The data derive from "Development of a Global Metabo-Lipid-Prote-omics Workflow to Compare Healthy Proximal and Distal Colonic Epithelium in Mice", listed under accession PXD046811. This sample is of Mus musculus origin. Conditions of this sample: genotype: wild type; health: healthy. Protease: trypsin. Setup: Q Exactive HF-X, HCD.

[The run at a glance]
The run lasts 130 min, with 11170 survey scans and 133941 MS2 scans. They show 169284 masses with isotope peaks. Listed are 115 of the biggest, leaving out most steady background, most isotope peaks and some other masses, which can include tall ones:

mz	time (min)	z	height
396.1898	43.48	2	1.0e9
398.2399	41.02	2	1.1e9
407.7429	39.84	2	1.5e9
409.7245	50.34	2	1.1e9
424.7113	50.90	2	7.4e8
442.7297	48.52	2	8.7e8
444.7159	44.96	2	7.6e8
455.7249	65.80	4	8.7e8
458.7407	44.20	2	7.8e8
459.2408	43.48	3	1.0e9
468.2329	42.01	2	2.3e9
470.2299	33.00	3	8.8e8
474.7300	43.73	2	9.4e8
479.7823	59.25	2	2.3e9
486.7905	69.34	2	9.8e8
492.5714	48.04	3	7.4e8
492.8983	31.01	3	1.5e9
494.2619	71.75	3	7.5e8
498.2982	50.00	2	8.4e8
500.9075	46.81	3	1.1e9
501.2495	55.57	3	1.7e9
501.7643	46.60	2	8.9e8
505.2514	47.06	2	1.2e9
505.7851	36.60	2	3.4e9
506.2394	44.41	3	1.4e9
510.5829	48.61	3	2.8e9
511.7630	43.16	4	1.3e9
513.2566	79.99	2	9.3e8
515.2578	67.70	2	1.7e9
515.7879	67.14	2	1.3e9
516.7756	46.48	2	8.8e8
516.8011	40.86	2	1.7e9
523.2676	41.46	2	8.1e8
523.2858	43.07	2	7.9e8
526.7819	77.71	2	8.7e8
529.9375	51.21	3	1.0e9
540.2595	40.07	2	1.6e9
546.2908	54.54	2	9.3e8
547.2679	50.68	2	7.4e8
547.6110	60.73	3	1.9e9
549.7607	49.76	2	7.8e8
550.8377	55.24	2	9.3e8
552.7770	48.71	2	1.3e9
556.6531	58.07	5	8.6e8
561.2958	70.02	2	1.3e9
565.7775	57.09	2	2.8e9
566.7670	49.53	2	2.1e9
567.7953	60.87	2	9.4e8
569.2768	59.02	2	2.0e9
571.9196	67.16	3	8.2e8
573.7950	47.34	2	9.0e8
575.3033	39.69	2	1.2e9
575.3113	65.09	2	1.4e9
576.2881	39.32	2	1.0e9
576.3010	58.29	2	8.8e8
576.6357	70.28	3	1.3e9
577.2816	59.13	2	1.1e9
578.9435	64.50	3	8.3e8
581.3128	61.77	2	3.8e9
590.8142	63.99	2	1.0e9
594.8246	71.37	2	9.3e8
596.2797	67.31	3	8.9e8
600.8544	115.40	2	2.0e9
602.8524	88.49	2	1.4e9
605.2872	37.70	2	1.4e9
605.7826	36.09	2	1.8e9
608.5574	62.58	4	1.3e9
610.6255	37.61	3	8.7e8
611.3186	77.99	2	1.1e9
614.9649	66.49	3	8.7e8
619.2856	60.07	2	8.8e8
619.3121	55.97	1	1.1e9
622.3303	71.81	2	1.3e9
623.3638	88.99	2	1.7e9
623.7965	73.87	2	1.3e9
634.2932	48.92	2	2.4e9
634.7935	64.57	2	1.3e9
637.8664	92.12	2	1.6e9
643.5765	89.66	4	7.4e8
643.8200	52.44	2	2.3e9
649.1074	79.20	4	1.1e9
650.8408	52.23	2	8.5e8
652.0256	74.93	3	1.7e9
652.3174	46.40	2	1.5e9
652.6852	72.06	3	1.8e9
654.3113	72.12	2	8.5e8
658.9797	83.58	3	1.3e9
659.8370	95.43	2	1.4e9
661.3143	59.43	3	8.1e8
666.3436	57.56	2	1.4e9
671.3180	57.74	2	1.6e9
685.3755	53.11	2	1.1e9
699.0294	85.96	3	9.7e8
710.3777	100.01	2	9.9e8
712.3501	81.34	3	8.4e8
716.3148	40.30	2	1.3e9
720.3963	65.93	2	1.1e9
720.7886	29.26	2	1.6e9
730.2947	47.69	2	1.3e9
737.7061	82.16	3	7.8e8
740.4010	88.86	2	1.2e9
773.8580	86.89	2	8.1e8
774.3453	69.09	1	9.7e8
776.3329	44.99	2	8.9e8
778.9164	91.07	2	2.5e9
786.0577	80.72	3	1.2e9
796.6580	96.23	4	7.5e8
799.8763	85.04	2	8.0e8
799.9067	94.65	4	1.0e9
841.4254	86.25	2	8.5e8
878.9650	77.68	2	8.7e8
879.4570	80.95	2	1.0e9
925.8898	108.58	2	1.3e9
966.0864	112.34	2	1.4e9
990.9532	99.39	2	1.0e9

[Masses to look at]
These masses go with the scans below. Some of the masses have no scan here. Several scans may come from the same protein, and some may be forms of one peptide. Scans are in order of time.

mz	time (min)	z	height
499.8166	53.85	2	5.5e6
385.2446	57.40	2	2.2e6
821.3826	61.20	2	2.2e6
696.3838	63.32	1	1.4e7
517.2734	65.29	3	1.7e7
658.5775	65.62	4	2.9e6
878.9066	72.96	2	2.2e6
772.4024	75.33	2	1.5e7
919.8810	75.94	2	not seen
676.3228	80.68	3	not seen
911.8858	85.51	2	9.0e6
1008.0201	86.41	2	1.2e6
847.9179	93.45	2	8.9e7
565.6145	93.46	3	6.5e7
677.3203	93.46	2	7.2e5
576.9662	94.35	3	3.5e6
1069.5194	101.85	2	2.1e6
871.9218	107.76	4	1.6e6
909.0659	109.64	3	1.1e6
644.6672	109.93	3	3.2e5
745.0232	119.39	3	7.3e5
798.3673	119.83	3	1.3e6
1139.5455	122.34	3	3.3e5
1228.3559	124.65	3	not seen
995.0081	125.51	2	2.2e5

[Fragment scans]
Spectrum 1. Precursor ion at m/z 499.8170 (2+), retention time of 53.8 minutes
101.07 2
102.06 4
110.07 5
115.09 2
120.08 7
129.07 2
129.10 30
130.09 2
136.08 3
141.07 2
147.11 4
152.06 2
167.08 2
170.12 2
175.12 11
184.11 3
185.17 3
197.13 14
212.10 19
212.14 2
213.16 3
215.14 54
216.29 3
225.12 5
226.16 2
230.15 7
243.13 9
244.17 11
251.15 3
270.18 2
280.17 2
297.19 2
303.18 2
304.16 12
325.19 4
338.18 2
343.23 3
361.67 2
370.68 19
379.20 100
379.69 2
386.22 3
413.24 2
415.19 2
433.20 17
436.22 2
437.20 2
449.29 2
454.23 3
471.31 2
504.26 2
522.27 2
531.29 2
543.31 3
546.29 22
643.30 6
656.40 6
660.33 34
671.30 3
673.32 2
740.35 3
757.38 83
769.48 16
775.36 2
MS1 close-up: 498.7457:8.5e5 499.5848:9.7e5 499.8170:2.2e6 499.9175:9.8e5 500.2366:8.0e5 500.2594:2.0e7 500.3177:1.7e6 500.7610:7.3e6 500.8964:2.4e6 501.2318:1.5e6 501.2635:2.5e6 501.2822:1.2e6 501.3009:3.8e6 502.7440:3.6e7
Marked peaks: 102.06 (Imm-E), 129.10 (y1-H2O+), 130.09 (y1-NH3+), 147.11 (y1+), 212.14 (b2-H2O+), 226.16 (y2-H2O+), 230.15 (b2+), 244.17 (y2+), 343.23 (b3+), 449.29 (y8++), 543.31 (y5+), 656.40 (y6+), 769.48 (y7+)
First choice: TKLIEGLPK (confidence 90%)
Source protein: Large ribosomal subunit protein mL37 (Mrpl37, Q921S7)
Probable co-eluting peptide: ELPNIEER [z=2] - 175.12 (y1+), 243.13 (b2+), 304.16 (y2+), 433.20 (y3+), 454.23 (b4+), 546.29 (y4+), 660.33 (y5+), 757.38 (y6+)

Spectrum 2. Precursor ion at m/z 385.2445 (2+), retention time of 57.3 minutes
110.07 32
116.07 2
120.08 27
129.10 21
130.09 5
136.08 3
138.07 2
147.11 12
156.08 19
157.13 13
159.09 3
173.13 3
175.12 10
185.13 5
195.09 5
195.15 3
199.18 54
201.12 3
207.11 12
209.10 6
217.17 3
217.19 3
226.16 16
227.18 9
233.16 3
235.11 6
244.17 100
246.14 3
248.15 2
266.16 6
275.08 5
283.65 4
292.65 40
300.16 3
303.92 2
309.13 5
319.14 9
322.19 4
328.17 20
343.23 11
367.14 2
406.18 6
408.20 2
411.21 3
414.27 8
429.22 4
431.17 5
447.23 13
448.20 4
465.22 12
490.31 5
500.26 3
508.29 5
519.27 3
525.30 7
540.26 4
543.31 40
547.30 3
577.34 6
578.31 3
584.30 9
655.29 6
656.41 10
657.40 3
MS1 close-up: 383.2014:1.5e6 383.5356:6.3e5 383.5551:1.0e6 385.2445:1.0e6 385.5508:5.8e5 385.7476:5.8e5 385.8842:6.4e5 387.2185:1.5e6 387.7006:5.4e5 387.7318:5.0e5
Compared with scan 1, the neutral mass is about 229.14 Da lighter. Shared peaks include that scan's y1+, y2+ and y5+.
Marked peaks: 129.10 (y1-H2O+), 130.09 (y1-NH3+), 147.11 (y1+), 199.18 (a2+), 226.16 (y2-H2O+), 227.18 (b2+), 244.17 (y2+), 300.16 (internal IEG), 414.27 (y4+), 525.30 (y5-H2O+), 543.31 (y5+)
First choice: LIEGLPK (confidence 90%); alternatively LLELGPK (confidence 5%)
Source protein: Large ribosomal subunit protein mL37 (Mrpl37, Q921S7)
Probable co-eluting peptide: NGHVGISFVPK [z=3] - 309.13 (b3+), 343.23 (y3+), 408.20 (b4+), 465.22 (b5+), 490.31 (y4+), 577.34 (y5+)

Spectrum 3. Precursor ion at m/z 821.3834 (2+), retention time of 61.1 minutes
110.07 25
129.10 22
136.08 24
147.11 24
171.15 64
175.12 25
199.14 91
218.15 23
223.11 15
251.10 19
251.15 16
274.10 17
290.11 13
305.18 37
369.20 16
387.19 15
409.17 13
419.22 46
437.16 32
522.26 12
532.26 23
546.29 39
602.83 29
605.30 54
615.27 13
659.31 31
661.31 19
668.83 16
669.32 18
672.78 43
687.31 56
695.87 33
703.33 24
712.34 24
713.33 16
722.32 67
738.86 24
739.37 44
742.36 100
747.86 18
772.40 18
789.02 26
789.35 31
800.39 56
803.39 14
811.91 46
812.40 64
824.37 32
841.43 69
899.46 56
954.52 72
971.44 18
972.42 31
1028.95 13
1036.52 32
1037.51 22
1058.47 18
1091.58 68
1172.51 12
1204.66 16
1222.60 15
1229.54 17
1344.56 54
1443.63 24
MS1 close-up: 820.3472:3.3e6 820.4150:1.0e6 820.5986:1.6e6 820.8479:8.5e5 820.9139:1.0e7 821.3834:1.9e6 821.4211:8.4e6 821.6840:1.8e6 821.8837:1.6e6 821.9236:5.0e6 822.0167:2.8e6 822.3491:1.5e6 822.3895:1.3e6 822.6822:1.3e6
Marked peaks: none made
First choice: none found
Some peaks fit a peptide that may have been co-isolated: YSGELHLVHWNSAK [z=2] - 147.11 (y1+), 218.15 (y2+), 251.10 (b2+), 305.18 (y3+), 419.22 (y4+), 437.16 (b4+), 605.30 (y5+), 687.31 (b6+), 742.36 (y6+), 800.39 (b7+), 841.43 (y7+), 899.46 (b8+), 954.52 (y8+), 1036.52 (b9+), 1091.58 (y9+), 1204.66 (y10+), 1222.60 (b10+)

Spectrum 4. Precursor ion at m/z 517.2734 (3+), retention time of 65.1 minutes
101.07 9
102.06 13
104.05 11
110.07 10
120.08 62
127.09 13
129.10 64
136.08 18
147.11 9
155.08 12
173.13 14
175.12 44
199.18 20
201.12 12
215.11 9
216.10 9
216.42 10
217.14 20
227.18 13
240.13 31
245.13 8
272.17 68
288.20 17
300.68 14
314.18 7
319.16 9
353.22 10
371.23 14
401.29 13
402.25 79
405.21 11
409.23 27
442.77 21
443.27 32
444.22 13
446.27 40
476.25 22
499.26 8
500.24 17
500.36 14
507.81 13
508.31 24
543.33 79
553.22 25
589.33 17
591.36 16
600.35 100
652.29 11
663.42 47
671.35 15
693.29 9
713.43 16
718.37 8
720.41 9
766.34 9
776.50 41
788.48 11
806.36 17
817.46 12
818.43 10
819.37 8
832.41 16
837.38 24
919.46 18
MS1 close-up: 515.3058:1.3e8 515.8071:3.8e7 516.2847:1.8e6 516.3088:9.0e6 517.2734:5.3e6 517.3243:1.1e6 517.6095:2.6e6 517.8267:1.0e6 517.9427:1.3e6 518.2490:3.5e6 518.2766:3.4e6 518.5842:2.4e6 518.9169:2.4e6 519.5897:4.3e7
Marked peaks: 102.06 (Imm-E), 104.05 (Imm-M), 120.08 (Imm-F), 175.12 (y1+), 272.17 (y5++), 288.20 (y2+), 300.68 (y6++), 446.27 (y4+), 543.33 (y5+), 600.35 (y6+), 713.43 (y7+), 766.34 (b6+), 819.37 (b7-H2O+), 837.38 (b7+)
First choice: FKEMTEALGPGTIR (confidence 98%)
Source protein: Major vault protein (Mvp, Q9EQK5)
Probable co-eluting peptide: EKIYVLLR [z=2] - 371.23 (b3+), 401.29 (y3+), 500.36 (y4+), 663.42 (y5+), 776.50 (y6+)

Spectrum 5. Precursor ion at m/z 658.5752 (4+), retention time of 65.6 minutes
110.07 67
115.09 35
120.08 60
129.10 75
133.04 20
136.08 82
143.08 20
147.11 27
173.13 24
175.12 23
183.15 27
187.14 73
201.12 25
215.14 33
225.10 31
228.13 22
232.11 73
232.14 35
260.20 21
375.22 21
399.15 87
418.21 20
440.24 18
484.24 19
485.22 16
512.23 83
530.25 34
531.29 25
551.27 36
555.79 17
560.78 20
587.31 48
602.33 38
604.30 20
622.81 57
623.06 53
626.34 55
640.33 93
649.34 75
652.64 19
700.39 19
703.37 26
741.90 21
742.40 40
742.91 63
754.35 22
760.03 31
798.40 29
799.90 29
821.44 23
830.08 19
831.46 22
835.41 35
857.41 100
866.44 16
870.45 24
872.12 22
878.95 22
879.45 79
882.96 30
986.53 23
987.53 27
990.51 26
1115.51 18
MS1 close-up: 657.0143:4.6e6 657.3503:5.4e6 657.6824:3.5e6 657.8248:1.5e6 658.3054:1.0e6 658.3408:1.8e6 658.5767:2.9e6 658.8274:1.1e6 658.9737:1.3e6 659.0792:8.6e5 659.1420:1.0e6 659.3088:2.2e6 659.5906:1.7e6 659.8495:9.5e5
Marked peaks: 110.07 (Imm-H), 115.09 (a2+), 120.08 (Imm-F), 133.04 (Imm-C(cam)), 136.08 (Imm-Y), 143.08 (b2+), 175.12 (y1+), 440.24 (y3+), 560.78 (y8++), 587.31 (y4+), 622.81 (y19++++), 623.06 (y19++++ M+1), 700.39 (y5+), 760.03 (y17+++), 830.08 (y19+++), 835.41 (y12++)
First choice: AAPIHEQTLYKEEPC[Carbamidomethyl]YIFHQR isolated at M+1 (confidence 85%)
Source protein: Large ribosomal subunit protein mL37 (Mrpl37, Q921S7)

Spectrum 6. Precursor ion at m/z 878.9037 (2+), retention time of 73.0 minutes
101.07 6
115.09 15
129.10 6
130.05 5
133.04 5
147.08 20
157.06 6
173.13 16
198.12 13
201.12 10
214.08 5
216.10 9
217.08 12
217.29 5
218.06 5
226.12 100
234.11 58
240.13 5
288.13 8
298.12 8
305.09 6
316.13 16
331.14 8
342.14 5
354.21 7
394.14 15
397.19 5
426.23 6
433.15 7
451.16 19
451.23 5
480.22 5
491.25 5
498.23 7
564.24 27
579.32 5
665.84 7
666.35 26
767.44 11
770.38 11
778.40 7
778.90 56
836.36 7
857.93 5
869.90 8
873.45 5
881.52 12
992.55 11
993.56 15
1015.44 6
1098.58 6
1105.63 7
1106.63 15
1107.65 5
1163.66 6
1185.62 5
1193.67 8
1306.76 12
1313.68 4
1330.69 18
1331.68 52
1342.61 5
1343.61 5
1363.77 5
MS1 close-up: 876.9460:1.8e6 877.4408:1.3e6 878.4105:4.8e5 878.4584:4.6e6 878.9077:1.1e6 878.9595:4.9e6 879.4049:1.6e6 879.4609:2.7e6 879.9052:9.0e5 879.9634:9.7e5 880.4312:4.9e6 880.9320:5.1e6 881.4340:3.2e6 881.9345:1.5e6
Marked peaks: 101.07 (Imm-Q), 217.08 (y2-H2O+), 288.13 (a2+), 298.12 (b2-H2O+), 316.13 (b2+), 397.19 (b3-H2O+), 491.25 (y4+), 498.23 (b4-H2O+), 836.36 (y7+), 869.90 (parent-H2O++), 1342.61 (y11+), 1343.61 (y11+ M+1)
First choice: EWVTYEISEEKQES (confidence 90%)
Source protein: Thiosulfate sulfurtransferase/rhodanese-like domain-containing protein 3 (Tstd3, Q9D0B5)
Probable co-eluting peptide: SLPQPQKVNSILGC[Carbamidomethyl]SQ [z=2] - 147.08 (y1+), 201.12 (b2+), 234.11 (y2+), 394.14 (y3+), 426.23 (b4+), 451.16 (y4+), 564.24 (y5+), 992.55 (b9+), 1330.69 (y12+)

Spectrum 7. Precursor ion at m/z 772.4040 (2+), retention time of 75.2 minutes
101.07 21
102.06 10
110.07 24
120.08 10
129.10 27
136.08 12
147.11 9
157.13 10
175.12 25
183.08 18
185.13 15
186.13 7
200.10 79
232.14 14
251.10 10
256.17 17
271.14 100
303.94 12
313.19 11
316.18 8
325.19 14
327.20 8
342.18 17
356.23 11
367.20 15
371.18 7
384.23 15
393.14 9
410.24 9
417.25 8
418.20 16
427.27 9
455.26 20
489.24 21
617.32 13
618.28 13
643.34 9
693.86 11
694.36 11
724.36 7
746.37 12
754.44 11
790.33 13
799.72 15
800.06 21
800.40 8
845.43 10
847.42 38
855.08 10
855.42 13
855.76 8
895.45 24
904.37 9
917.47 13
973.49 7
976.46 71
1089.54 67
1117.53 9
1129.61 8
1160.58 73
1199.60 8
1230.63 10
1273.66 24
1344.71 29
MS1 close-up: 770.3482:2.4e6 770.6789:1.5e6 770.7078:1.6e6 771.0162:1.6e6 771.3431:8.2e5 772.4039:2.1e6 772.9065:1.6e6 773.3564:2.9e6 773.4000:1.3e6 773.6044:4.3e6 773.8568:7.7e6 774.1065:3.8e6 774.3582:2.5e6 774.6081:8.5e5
Marked peaks: 101.07 (Imm-Q), 102.06 (Imm-E), 157.13 (internal AL-CO), 175.12 (y1+), 183.08 (b2-NH3+), 185.13 (internal AL), 200.10 (b2+), 256.17 (internal ALA), 271.14 (b3+), 313.19 (internal QAL), 356.23 (a4+), 367.20 (b4-NH3+), 384.23 (b4+), 417.25 (y3+), 427.27 (a5+), 455.26 (b5+), 617.32 (y5+), 746.37 (y6+), 847.42 (y7+), 976.46 (y8+), 1089.54 (y9+), 1160.58 (y10+), 1273.66 (y11+), 1344.71 (y12+)
First choice: AQALAIETEAELER (confidence 99%)
Source protein: Major vault protein (Mvp, Q9EQK5)
Probable co-eluting peptide: DYNVQIKFPDREENPVHSVEPSIQENGDEAGEGR [z=5] - 232.14 (y2+), 393.14 (b3+), 418.20 (y4+), 489.24 (y5+), 790.33 (y8+), 904.37 (y9+)

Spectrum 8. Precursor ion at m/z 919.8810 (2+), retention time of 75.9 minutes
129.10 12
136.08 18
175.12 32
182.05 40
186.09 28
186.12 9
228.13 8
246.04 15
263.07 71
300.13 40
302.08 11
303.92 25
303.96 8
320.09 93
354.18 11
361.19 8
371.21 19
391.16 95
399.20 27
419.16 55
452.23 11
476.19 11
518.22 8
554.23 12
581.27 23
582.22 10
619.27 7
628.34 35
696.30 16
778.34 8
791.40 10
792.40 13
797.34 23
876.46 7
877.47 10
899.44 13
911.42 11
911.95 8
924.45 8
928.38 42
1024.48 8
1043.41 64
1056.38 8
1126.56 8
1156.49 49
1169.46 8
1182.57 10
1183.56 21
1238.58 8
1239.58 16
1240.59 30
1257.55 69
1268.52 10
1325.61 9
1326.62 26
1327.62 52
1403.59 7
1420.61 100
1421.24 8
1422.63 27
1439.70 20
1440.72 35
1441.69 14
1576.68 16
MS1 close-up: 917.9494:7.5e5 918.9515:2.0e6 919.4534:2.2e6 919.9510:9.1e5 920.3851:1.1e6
Marked peaks: 136.08 (Imm-Y), 175.12 (y1+), 263.07 (b2+), 302.08 (b3-H2O+), 320.09 (b3+), 391.16 (a4+), 419.16 (b4+), 452.23 (y3+), 518.22 (b5-CH4SO+), 554.23 (a5+), 581.27 (y4+), 582.22 (b5+), 619.27 (b6-CH4SO+), 696.30 (y5+), 778.34 (b7-H2O+), 797.34 (y6+), 928.38 (y7+), 1043.41 (y8+), 1156.49 (y9+), 1257.55 (y10+), 1403.59 (y11-NH3+), 1420.61 (y11+), 1576.68 (y13+)
First choice: DM[Oxidation]GVYTLDMTDENYR (confidence 99%)
Source protein: Cell adhesion molecule CEACAM1 (Ceacam1, P31809)

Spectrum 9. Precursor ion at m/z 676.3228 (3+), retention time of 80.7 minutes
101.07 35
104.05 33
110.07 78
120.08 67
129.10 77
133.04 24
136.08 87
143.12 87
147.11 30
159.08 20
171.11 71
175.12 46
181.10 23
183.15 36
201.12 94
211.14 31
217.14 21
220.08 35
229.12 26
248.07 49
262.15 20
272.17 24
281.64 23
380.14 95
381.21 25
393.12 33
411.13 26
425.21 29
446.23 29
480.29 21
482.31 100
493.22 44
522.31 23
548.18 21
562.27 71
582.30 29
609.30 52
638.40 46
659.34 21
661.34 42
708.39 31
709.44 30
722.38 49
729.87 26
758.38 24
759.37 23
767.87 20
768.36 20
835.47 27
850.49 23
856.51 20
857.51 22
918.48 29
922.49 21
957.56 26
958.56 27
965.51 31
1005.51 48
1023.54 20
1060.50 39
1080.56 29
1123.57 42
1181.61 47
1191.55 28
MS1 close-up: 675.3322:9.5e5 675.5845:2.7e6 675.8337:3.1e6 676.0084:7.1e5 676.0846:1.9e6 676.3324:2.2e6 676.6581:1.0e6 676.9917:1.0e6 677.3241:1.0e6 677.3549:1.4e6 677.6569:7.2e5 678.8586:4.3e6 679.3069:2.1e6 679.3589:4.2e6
Marked peaks: 101.07 (Imm-Q), 110.07 (Imm-H), 136.08 (Imm-Y), 175.12 (y1+), 281.64 (y4++), 380.14 (b3+), 425.21 (y3+), 493.22 (b4+), 562.27 (y4+), 609.30 (y11-NH3++), 661.34 (y5+), 767.87 (y13++), 918.48 (y8+), 1005.51 (y9+)
First choice: C[Pyro-carbamidomethyl]VHIWNTQSGSLVHSYR (confidence 70%)
Source protein: F-box-like/WD repeat-containing protein TBL1X (Tbl1x, Q9QXE7), if the peptide is right

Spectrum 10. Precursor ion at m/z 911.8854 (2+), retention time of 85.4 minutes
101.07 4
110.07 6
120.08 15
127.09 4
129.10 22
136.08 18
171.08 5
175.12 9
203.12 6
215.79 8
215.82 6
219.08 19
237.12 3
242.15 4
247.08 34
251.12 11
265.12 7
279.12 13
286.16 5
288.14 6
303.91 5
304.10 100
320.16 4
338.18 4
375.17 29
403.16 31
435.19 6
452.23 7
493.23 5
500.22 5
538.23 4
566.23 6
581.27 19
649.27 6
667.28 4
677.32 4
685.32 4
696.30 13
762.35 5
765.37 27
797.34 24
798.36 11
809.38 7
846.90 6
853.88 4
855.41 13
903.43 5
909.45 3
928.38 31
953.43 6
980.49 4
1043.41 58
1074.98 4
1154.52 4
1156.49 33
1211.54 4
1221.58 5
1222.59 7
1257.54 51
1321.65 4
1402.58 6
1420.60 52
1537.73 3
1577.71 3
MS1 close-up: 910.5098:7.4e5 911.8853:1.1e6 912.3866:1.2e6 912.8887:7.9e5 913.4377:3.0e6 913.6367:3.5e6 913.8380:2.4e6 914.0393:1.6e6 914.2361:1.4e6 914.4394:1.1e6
Compared with scan 8, the neutral mass is about 15.99 Da lighter. Shared peaks include that scan's y4+, y5+, y6+, y7+, y8+, y9+, y10+ and y11+. Shifted by that mass: that scan's b2+ to 247.08, b3+ to 304.10, b4+ to 403.16, b5+ to 566.23.
Marked peaks: 136.08 (Imm-Y), 175.12 (y1+), 219.08 (a2+), 237.12 (internal YT-CO), 247.08 (b2+), 265.12 (internal YT), 288.14 (internal MGV), 304.10 (b3+), 320.16 (internal GVY), 338.18 (y2+), 375.17 (a4+), 403.16 (b4+), 452.23 (y3+), 493.23 (internal YTLD), 538.23 (a5+), 566.23 (b5+), 581.27 (y4+), 649.27 (b6-H2O+), 667.28 (b6+), 696.30 (y5+), 762.35 (b7-H2O+), 797.34 (y6+), 928.38 (y7+), 1043.41 (y8+), 1156.49 (y9+), 1257.54 (y10+), 1402.58 (y11-H2O+), 1420.60 (y11+)
First choice: DMGVYTLDMTDENYR (confidence 99%)
Source protein: Cell adhesion molecule CEACAM1 (Ceacam1, P31809)

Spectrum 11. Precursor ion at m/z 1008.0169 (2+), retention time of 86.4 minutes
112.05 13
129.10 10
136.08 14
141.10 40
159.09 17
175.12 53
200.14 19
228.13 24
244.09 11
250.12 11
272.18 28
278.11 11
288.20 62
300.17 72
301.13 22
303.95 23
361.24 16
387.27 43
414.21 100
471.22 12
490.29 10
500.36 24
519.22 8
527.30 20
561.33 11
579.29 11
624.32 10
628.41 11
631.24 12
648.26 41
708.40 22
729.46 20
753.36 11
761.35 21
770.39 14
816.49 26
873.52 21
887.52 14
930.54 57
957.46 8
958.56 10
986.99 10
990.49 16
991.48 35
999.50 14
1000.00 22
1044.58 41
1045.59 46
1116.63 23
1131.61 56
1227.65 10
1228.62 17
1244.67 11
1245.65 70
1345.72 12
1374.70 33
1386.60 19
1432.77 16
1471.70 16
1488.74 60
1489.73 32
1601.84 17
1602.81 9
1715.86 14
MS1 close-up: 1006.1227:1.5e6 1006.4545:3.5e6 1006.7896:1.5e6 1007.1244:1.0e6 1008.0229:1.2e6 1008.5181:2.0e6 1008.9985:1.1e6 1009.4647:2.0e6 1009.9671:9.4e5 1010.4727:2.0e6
Marked peaks: 159.09 (Imm-W), 175.12 (y1+), 200.14 (internal NL-CO), 228.13 (internal NL), 244.09 (internal NE), 272.18 (a2+), 288.20 (y2+), 300.17 (b2+), 301.13 (internal WN), 387.27 (y3+), 414.21 (b3+), 471.22 (internal NLNE), 500.36 (y4+), 527.30 (b4+), 624.32 (b5-NH3+), 628.41 (y5+), 729.46 (y6+), 753.36 (b6-NH3+), 770.39 (b6+), 816.49 (y7+), 873.52 (y8+), 930.54 (y9+), 1044.58 (y10+), 1045.59 (y10+ M+1), 1131.61 (y11+), 1227.65 (y12-H2O+), 1228.62 (y12-NH3+), 1245.65 (y12+), 1374.70 (y13+), 1471.70 (y14-NH3+), 1488.74 (y14+), 1715.86 (y16+)
First choice: IWNLNENSNGGSTQLVLR (confidence 99%)
Source protein: F-box-like/WD repeat-containing protein TBL1X (Tbl1x, Q9QXE7)

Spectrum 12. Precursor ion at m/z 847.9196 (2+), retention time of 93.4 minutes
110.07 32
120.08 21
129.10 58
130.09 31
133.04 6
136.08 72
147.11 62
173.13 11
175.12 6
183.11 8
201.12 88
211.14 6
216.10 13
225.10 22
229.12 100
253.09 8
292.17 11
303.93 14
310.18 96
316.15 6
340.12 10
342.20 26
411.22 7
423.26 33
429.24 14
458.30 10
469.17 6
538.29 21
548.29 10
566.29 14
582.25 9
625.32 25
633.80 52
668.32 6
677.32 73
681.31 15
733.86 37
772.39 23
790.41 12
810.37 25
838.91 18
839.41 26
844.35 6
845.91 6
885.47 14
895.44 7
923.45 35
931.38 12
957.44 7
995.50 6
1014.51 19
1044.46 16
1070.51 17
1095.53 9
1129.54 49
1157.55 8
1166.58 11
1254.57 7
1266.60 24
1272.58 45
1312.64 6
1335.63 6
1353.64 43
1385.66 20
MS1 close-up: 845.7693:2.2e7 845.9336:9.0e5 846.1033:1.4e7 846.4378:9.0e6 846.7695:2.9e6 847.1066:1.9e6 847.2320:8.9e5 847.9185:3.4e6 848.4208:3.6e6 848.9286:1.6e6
Marked peaks: 110.07 (Imm-H), 120.08 (Imm-F), 129.10 (y1-H2O+), 130.09 (y1-NH3+), 136.08 (Imm-Y), 147.11 (y1+), 201.12 (a2+), 225.10 (internal SH), 229.12 (b2+), 253.09 (internal HD), 292.17 (y2-H2O+), 310.18 (y2+), 316.15 (internal SDI), 340.12 (internal SHD), 342.20 (b3+), 411.22 (b4-H2O+), 423.26 (y3+), 429.24 (b4+), 469.17 (internal SHDE), 538.29 (y4+), 548.29 (b5-H2O+), 566.29 (b5+), 625.32 (y5+), 633.80 (y10++), 668.32 (y11-H2O++), 677.32 (y11++), 681.31 (b6+), 733.86 (y12++), 772.39 (y6+), 790.41 (y13++), 810.37 (b7+), 838.91 (parent-H2O++), 839.41 (parent-H2O++ M+1), 885.47 (y7+), 923.45 (b8+), 1014.51 (y8+), 1070.51 (b9+), 1129.54 (y9+), 1157.55 (b10+), 1254.57 (b11-H2O+), 1266.60 (y10+), 1272.58 (b11+), 1335.63 (y11-H2O+), 1353.64 (y11+), 1385.66 (b12+)
First choice: DLISHDELFSDIYK (confidence 99%)
Source protein: Translationally-controlled tumor protein (Tpt1, P63028)

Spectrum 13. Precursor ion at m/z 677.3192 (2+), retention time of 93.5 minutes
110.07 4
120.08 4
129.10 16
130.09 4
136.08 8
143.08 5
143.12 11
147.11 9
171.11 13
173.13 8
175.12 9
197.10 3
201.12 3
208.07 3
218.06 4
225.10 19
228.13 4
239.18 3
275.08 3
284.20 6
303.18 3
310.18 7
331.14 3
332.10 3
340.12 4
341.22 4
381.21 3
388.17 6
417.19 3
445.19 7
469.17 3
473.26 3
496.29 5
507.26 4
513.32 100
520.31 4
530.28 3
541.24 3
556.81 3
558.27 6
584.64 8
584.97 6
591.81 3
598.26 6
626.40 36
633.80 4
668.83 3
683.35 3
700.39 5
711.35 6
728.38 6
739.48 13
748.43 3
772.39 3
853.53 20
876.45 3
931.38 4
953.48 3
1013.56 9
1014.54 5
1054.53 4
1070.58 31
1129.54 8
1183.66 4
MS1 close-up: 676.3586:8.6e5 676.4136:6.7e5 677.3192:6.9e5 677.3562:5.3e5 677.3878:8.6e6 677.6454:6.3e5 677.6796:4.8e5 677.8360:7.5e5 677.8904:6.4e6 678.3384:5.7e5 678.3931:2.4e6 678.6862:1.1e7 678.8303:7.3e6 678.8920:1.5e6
Relative to scan 12, the neutral mass is about 341.20 Da lighter. The two peak together, so the shorter may have broken off the longer in the ion source. Recurring here: scan 12's y1+, y2+, y6+, y9+ and y10++. Moved by the same mass: scan 12's b5+ to 225.10 (b2+ here), b6+ to 340.12 (b3+ here), b7+ to 469.17 (b4+ here), b11+ to 931.38 (b8+ here).
Marked peaks: 110.07 (Imm-H), 120.08 (Imm-F), 129.10 (y1-H2O+), 130.09 (y1-NH3+), 136.08 (Imm-Y), 147.11 (y1+), 197.10 (a2+), 225.10 (b2+), 310.18 (y2+), 340.12 (b3+), 469.17 (b4+), 633.80 (y10++), 772.39 (y6+), 931.38 (b8+), 1129.54 (y9+)
First choice: SHDELFSDIYK (confidence 99%)
Source protein: Translationally-controlled tumor protein (Tpt1, P63028)

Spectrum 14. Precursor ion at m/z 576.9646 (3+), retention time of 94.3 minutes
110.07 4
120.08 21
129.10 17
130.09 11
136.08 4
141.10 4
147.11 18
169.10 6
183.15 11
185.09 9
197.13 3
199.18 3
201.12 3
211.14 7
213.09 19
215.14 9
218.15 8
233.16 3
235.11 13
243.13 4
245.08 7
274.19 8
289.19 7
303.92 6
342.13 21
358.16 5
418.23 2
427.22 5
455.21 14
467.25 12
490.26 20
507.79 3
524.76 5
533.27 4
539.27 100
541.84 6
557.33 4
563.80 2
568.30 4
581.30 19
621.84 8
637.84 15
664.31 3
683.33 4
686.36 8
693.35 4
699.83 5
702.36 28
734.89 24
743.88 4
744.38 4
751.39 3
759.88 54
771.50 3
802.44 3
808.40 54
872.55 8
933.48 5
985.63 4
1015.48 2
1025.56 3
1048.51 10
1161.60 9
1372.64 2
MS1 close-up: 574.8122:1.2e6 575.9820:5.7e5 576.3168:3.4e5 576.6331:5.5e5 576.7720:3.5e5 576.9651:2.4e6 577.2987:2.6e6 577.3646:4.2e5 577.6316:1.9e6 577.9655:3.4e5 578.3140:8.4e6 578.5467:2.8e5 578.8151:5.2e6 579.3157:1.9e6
Marked peaks: 129.10 (y1-H2O+), 130.09 (y1-NH3+), 147.11 (y1+), 183.15 (a2+), 185.09 (internal PD-CO), 201.12 (y2-NH3+), 211.14 (b2+), 213.09 (internal PD), 215.14 (internal EI-CO), 218.15 (y2+), 243.13 (internal EI), 245.08 (internal DE), 289.19 (y3+), 342.13 (internal PDE), 358.16 (internal DEI), 418.23 (y4+), 427.22 (a4+), 455.21 (b4+), 467.25 (y8++), 524.76 (y9++), 539.27 (y14+++), 568.30 (b5+), 581.30 (y10++), 637.84 (y11++), 683.33 (internal PDEIID), 693.35 (y12-H2O++), 702.36 (y12++), 759.88 (y13++), 802.44 (y7+), 808.40 (y14++), 933.48 (y8+), 1048.51 (y9+), 1161.60 (y10+)
First choice: IPDEIIDMVREEAAK (confidence 99%)
Source protein: U6 snRNA-associated Sm-like protein LSm4 (Lsm4, Q9QXA5)

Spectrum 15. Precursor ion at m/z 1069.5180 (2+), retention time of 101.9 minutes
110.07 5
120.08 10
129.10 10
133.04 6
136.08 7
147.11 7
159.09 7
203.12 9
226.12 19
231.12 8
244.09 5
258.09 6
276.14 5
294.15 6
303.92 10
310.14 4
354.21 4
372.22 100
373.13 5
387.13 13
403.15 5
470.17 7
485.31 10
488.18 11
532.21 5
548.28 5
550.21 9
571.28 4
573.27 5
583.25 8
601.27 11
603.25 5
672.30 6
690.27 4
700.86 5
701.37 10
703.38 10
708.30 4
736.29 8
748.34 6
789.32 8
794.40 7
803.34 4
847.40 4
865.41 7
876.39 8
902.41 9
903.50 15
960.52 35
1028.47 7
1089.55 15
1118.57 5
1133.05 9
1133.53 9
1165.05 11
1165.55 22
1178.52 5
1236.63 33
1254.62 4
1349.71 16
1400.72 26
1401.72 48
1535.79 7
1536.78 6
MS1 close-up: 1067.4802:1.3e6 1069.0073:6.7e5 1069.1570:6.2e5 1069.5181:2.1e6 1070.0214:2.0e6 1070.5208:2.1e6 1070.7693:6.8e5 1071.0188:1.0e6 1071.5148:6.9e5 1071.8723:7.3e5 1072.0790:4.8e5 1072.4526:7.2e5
Marked peaks: 120.08 (Imm-F), 129.10 (y1-H2O+), 136.08 (Imm-Y), 147.11 (y1+), 159.09 (Imm-W), 203.12 (a2+), 226.12 (internal PQ), 231.12 (b2+), 244.09 (internal AGD), 354.21 (y3-H2O+), 372.22 (y3+), 373.13 (internal AGDE), 485.31 (y4+), 603.25 (b6+), 789.32 (b7+), 902.41 (b8+), 903.50 (y8+), 960.52 (y9+), 1089.55 (y10+), 1178.52 (b10+), 1236.63 (y11+), 1349.71 (y12+), 1535.79 (y13+)
First choice: VMAGDEWLFEGPGTYIPQK (confidence 99%)
Source protein: Major vault protein (Mvp, Q9EQK5)
Probable co-eluting peptide: C[Carbamidomethyl]PETLFQPSFIGMESAGIHETTYNSIM[Oxidation]K [z=3] - 258.09 (b2+), 294.15 (y2+), 387.13 (b3+), 488.18 (b4+), 601.27 (b5+), 748.34 (b6+)

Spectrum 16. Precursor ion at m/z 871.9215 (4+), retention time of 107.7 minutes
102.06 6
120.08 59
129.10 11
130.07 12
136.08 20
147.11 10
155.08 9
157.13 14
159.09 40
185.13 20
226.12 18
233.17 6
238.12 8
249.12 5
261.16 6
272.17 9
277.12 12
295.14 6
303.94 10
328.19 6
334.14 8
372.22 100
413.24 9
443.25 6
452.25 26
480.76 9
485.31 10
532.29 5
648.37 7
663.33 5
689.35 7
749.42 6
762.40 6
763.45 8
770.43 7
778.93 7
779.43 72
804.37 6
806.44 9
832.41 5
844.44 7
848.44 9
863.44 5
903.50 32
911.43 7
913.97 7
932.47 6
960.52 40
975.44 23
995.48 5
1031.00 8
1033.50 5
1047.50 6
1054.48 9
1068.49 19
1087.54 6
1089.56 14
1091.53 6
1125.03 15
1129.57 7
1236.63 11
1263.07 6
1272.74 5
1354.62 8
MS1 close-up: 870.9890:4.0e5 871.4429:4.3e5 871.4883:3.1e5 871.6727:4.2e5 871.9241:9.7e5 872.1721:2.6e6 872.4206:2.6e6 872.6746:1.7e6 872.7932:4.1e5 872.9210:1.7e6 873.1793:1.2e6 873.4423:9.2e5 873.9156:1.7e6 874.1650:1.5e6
Compared with scan 15, the neutral mass is about 1346.64 Da heavier. Recurring here: that scan's y1+, y3+, y4+, y8+, y9+, y10+ and y11+.
Marked peaks: 102.06 (Imm-E), 120.08 (Imm-F), 129.10 (y1-H2O+), 136.08 (Imm-Y), 147.11 (y1+), 155.08 (internal GP), 157.13 (a2+), 159.09 (Imm-W), 185.13 (b2+), 226.12 (internal PQ), 233.17 (internal LF-CO), 249.12 (internal FE-CO), 261.16 (internal LF), 277.12 (internal FE), 334.14 (internal FEG), 372.22 (y3+), 413.24 (b4+), 443.25 (y8-H2O++), 452.25 (y8++), 480.76 (y9++), 485.31 (y4+), 648.37 (y5+), 689.35 (b6+), 749.42 (y6+), 804.37 (b7+), 806.44 (y7+), 903.50 (y8+), 932.47 (b8+), 960.52 (y9+), 975.44 (b18++), 1047.50 (b9+), 1068.49 (b19++), 1089.56 (y10+), 1125.03 (b20++), 1236.63 (y11+), 1263.07 (b22++)
First choice: ALLDFEDKN[Deamidated]GDKVMAGDEWLFEGPGTYIPQK (confidence 95%)
Source protein: Major vault protein (Mvp, Q9EQK5)

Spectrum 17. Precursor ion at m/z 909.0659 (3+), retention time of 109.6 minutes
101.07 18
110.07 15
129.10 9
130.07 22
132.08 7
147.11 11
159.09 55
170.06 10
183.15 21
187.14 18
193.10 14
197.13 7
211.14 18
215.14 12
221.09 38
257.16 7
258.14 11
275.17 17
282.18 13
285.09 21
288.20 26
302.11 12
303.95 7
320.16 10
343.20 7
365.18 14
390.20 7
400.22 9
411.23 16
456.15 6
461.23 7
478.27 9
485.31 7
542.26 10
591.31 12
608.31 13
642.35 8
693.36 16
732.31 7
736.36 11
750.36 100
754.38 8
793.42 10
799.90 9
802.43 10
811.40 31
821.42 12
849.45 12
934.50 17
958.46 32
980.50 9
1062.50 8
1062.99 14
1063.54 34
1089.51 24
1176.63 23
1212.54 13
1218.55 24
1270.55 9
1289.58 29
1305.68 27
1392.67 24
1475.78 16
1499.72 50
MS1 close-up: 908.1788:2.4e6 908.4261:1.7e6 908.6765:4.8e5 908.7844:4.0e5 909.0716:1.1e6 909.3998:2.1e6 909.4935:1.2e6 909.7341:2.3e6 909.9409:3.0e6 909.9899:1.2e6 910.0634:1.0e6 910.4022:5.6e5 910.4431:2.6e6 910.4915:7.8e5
Marked peaks: 101.07 (Imm-Q), 110.07 (Imm-H), 129.10 (y1-H2O+), 147.11 (y1+), 159.09 (Imm-W), 257.16 (y2-H2O+), 258.14 (y2-NH3+), 275.17 (y2+), 302.11 (b2+), 390.20 (y3+), 456.15 (b4-NH3+), 461.23 (y4+), 608.31 (y5+), 736.36 (y6+), 849.45 (y7+), 980.50 (y8+), 1062.50 (y18++), 1062.99 (y18++ M+1), 1212.54 (y21++), 1392.67 (y11+)
First choice: WDGNEGTSAFHMPEWMIQFADQK (confidence 99%)
Source protein: Adenosylhomocysteinase 3 isoform 4 (Ahcyl2, F8WI65)
Probable co-eluting peptide: TLQGLEIELQSQLSMK [z=2] - 215.14 (b2+), 343.20 (b3+), 365.18 (y3+), 400.22 (b4+), 478.27 (y4+), 642.35 (b6+), 693.36 (y6+), 821.42 (y7+), 934.50 (y8+), 1176.63 (y10+), 1305.68 (y11+), 1475.78 (y13+)

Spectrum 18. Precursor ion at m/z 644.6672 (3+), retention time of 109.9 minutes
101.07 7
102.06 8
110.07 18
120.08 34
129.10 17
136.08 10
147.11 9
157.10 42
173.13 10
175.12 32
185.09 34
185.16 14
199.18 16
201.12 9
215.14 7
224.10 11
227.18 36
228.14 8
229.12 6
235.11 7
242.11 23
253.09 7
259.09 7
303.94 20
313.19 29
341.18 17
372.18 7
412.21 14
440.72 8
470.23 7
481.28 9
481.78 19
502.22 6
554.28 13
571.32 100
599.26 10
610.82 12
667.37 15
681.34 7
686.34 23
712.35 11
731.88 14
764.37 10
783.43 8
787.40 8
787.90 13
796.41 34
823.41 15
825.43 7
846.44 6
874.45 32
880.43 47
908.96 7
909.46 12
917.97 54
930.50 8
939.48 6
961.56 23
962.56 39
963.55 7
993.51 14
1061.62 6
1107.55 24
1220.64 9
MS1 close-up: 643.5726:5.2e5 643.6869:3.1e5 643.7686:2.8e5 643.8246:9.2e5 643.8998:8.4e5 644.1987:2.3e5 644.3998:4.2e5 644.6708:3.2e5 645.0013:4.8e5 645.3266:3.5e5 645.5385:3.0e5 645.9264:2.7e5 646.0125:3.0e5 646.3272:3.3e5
Marked peaks: 102.06 (Imm-E), 110.07 (Imm-H), 157.10 (a2+), 175.12 (y1+), 185.09 (b2+), 199.18 (internal LL-CO), 201.12 (internal VE-CO), 224.10 (b3-H2O+), 227.18 (internal LL), 228.14 (internal LN), 229.12 (internal VE), 242.11 (b3+), 253.09 (internal HD), 259.09 (internal EE), 313.19 (a4+), 341.18 (b4+), 372.18 (internal EEL), 412.21 (y7++), 440.72 (y8++), 470.23 (b5+), 554.28 (y10++), 571.32 (y5+), 599.26 (b6+), 610.82 (y11++), 667.37 (y12++), 681.34 (b13++), 686.34 (y6+), 712.35 (b7+), 731.88 (y13++), 787.40 (y14-H2O++), 787.90 (y14-NH3++), 796.41 (y14++), 823.41 (y7+), 825.43 (b8+), 874.45 (y16++), 880.43 (y8+), 908.96 (y17-H2O++), 909.46 (y17-NH3++), 917.97 (y17++), 939.48 (b9+), 993.51 (y9+), 1107.55 (y10+), 1220.64 (y11+)
First choice: PSGVEELLNLGHDPLADR (confidence 99%)
Source protein: Major vault protein (Mvp, Q9EQK5)

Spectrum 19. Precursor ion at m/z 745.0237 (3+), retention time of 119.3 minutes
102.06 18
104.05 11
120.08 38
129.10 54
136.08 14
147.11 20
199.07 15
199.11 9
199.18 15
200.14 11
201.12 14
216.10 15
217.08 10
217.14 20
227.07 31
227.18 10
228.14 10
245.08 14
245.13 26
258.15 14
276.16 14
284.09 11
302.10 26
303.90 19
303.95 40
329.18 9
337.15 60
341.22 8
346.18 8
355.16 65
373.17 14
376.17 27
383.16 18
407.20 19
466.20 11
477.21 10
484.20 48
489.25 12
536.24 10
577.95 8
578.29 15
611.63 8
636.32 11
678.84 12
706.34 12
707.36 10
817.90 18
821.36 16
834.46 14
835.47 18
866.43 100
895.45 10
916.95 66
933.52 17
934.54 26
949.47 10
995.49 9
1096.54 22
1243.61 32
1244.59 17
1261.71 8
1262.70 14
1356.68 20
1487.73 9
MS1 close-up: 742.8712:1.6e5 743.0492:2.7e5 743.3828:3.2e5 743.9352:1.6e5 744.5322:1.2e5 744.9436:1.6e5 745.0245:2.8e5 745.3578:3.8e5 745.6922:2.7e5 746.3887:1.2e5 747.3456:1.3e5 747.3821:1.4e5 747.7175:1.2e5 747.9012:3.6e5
Marked peaks: 102.06 (a1+), 104.05 (Imm-M), 120.08 (Imm-F), 129.10 (y1-H2O+), 147.11 (y1+), 199.11 (internal TP), 201.12 (internal VT), 217.08 (a2+), 217.14 (internal PF-CO), 227.07 (b2-H2O+), 245.08 (b2+), 245.13 (internal PF), 258.15 (y2-H2O+), 276.16 (y2+), 284.09 (b3-H2O+), 302.10 (b3+), 346.18 (internal TPF), 373.17 (internal DGVT), 376.17 (internal PFM), 383.16 (b4-H2O+), 407.20 (y3+), 477.21 (internal TPFM), 484.20 (b5-H2O+), 489.25 (internal PFMI), 536.24 (y4+), 636.32 (internal PFMIF), 706.34 (y6+), 817.90 (y13++), 821.36 (y7+), 866.43 (y14++), 916.95 (y15++), 949.47 (y8+), 1096.54 (y9+), 1243.61 (y10+), 1356.68 (y11+), 1487.73 (y12+)
First choice: EDGVTPFMIFFKDGLEMEK (confidence 99%)
Source protein: Translationally-controlled tumor protein (Tpt1, P63028)

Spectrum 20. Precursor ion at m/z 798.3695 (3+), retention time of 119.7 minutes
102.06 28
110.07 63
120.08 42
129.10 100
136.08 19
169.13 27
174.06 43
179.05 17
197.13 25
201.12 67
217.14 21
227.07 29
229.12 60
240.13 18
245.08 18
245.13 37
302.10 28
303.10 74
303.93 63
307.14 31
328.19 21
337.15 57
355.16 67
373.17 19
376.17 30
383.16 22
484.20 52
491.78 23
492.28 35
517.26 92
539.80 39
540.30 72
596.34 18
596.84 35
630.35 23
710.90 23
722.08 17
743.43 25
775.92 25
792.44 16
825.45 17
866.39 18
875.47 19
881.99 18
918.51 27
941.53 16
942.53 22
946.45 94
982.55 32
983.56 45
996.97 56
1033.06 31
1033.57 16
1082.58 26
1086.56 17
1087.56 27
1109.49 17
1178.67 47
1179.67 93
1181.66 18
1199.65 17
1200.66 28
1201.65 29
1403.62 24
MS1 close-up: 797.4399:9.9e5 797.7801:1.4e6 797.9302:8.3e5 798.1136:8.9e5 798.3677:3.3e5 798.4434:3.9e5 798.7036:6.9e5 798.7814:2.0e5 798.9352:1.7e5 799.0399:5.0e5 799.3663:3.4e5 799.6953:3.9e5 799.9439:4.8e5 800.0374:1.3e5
Relative to scan 19, this peptide measures about 160.04 Da heavier. Recurring here: scan 19's b2+ and b3+. Shifted by that mass, divided by the ion's charge: that scan's y1+ to 307.14 (y2+ here), y6+ to 866.39 (y7+ here), y8+ to 1109.49 (y9+ here), y10+ to 1403.62 (y11+ here), y14++ to 946.45 (y15++ here).
Marked peaks: 102.06 (a1+), 120.08 (Imm-F), 179.05 (y1+), 227.07 (b2-H2O+), 245.08 (b2+), 302.10 (b3+), 307.14 (y2+), 373.17 (internal DGVT), 376.17 (internal PFM), 383.16 (b4-H2O+), 484.20 (b5-H2O+), 866.39 (y7+), 946.45 (y15++), 996.97 (y16++), 1109.49 (y9+), 1403.62 (y11+)
First choice: EDGVTPFMIFFKDGLEMEKC[Carbamidomethyl] (confidence 90%)
Source protein: Translationally-controlled tumor protein (Tpt1, P63028)

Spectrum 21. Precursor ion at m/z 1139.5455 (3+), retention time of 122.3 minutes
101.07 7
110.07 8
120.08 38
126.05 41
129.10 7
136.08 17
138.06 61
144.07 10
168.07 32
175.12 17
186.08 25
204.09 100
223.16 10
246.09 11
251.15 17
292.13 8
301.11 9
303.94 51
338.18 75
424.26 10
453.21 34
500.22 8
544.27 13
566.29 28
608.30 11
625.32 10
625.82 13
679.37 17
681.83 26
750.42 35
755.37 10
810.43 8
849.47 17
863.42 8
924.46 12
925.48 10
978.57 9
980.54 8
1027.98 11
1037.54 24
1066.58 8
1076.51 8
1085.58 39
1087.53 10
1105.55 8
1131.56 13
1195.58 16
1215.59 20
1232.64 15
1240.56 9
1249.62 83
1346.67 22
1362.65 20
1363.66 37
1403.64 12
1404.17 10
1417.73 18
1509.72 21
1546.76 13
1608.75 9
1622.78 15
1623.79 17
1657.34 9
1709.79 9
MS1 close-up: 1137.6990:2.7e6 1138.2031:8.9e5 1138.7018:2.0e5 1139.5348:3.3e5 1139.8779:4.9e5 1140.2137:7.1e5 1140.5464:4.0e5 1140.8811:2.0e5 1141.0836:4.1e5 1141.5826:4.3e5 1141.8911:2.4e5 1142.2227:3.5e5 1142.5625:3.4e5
Marked peaks: 101.07 (Imm-Q), 110.07 (Imm-H), 120.08 (Imm-F), 136.08 (Imm-Y), 175.12 (y1+), 223.16 (a2+), 246.09 (internal NM), 251.15 (b2+), 292.13 (internal YQ), 301.11 (internal GEN), 338.18 (y2+), 453.21 (y3+), 500.22 (internal PDGMV), 544.27 (b9++), 566.29 (y4+), 608.30 (b10++), 625.32 (y11++), 625.82 (y11++ M+1), 679.37 (y5+), 681.83 (b11++), 750.42 (y6+), 755.37 (b12++), 810.43 (b7+), 849.47 (y7+), 924.46 (b8+), 980.54 (y8+), 1027.98 (y18++), 1037.54 (y9+), 1087.53 (b9+), 1215.59 (b10+), 1249.62 (y11+), 1346.67 (y12-NH3+), 1362.65 (b11+), 1363.66 (y12+), 1509.72 (b12+), 1608.75 (y14+), 1622.78 (b13+), 1623.79 (b13+ M+1)
First choice: HILANFNNYQFFIGENMNPDGMVALLDYR (confidence 99%)
Source protein: Translationally-controlled tumor protein (Tpt1, P63028)

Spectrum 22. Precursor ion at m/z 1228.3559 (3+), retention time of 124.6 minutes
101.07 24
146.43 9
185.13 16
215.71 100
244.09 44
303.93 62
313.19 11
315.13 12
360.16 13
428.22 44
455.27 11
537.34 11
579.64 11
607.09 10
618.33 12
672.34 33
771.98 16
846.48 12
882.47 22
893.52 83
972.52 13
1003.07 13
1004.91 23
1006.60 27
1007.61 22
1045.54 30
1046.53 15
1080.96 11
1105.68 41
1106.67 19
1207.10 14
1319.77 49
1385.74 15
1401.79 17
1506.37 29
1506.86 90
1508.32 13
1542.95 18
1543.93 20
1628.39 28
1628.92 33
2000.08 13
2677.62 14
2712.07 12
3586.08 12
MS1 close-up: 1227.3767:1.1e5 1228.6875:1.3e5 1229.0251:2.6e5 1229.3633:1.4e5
Marked peaks: 101.07 (Imm-Q), 185.13 (b2+), 313.19 (b3+), 315.13 (internal AQD), 360.16 (internal DPF), 428.22 (b4+), 455.27 (internal PFPL), 537.34 (internal PLQVV), 618.33 (internal PFPLY), 672.34 (b6+), 771.98 (y14++), 882.47 (b8+), 893.52 (y8+), 1045.54 (b9+), 1105.68 (y10+), 1319.77 (y24++), 1506.37 (y27++), 1542.95 (y14+)
First choice: LAQDPFPLYPGELLEKDITPLQVVLPNTALHLK (confidence 90%)
Source protein: Major vault protein (Mvp, Q9EQK5)

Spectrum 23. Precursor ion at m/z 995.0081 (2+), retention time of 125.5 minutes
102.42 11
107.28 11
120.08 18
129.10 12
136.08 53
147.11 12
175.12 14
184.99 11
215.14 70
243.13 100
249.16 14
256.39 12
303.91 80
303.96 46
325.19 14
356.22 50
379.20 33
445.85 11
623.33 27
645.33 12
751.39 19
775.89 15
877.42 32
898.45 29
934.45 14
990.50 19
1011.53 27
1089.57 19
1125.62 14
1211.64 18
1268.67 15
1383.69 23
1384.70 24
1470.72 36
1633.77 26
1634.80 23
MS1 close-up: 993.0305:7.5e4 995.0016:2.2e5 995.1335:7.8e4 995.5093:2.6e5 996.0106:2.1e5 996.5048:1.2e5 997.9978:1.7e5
Marked peaks: 120.08 (Imm-F), 129.10 (y1-H2O+), 136.08 (Imm-Y), 147.11 (y1+), 215.14 (a2+), 243.13 (b2+), 356.22 (b3+), 379.20 (y3+), 623.33 (y5+), 751.39 (y6+), 898.45 (y7+), 1011.53 (y8+), 1211.64 (y10+), 1268.67 (y11+), 1383.69 (y12+), 1470.72 (y13+), 1633.77 (y14+)
First choice: EIIYSN[Deamidated]GSLLFQMITMK (confidence 99%)
Source protein: Cell adhesion molecule CEACAM1 (Ceacam1, P31809)

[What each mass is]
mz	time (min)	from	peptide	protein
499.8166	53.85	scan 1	TKLIEGLPK	Mrpl37
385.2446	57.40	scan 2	LIEGLPK	Mrpl37
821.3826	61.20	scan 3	not assigned	-
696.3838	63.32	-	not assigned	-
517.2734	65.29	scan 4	FKEMTEALGPGTIR	Mvp
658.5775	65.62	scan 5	AAPIHEQTLYKEEPC[Carbamidomethyl]YIFHQR isolated at M+1	Mrpl37
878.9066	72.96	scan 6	EWVTYEISEEKQES	Tstd3
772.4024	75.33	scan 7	AQALAIETEAELER	Mvp
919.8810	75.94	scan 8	DM[Oxidation]GVYTLDMTDENYR	Ceacam1
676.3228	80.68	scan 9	C[Pyro-carbamidomethyl]VHIWNTQSGSLVHSYR (uncertain)	Tbl1x, if the peptide is right
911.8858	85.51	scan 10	DMGVYTLDMTDENYR	Ceacam1
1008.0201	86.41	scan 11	IWNLNENSNGGSTQLVLR	Tbl1x
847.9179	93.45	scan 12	DLISHDELFSDIYK	Tpt1
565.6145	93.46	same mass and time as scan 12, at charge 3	DLISHDELFSDIYK	Tpt1
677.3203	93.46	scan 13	SHDELFSDIYK	Tpt1
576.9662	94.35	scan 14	IPDEIIDMVREEAAK	Lsm4
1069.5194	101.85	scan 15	VMAGDEWLFEGPGTYIPQK	Mvp
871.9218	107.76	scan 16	ALLDFEDKN[Deamidated]GDKVMAGDEWLFEGPGTYIPQK	Mvp
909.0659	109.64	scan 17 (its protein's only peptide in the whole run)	WDGNEGTSAFHMPEWMIQFADQK	Ahcyl2 (rests on one peptide)
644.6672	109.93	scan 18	PSGVEELLNLGHDPLADR	Mvp
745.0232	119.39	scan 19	EDGVTPFMIFFKDGLEMEK	Tpt1
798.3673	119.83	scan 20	EDGVTPFMIFFKDGLEMEKC[Carbamidomethyl]	Tpt1
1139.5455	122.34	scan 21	HILANFNNYQFFIGENMNPDGMVALLDYR	Tpt1
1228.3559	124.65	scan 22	LAQDPFPLYPGELLEKDITPLQVVLPNTALHLK	Mvp
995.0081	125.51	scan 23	EIIYSN[Deamidated]GSLLFQMITMK	Ceacam1

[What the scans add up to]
- Scans 1, 2 and 5: 3 peptides of Large ribosomal subunit protein mL37 (Mrpl37, Q921S7). These scans cover residues 90-110 and 126-134 of its 423 residues.
- Scans 4, 7, 15, 16, 18 and 22: 6 peptides of Major vault protein (Mvp, Q9EQK5). These scans cover residues 92-155, 420-437, 748-761 and 795-808 of its 861 residues.
- Scans 8, 10 and 23: 2 peptides of Cell adhesion molecule CEACAM1 (Ceacam1, P31809). These scans cover residues 99-130 of its 521 residues.
- Scans 12, 13, 19, 20 and 21: 5 peptides of Translationally-controlled tumor protein (Tpt1, P63028). These scans cover residues 6-19 and 124-172 of its 172 residues.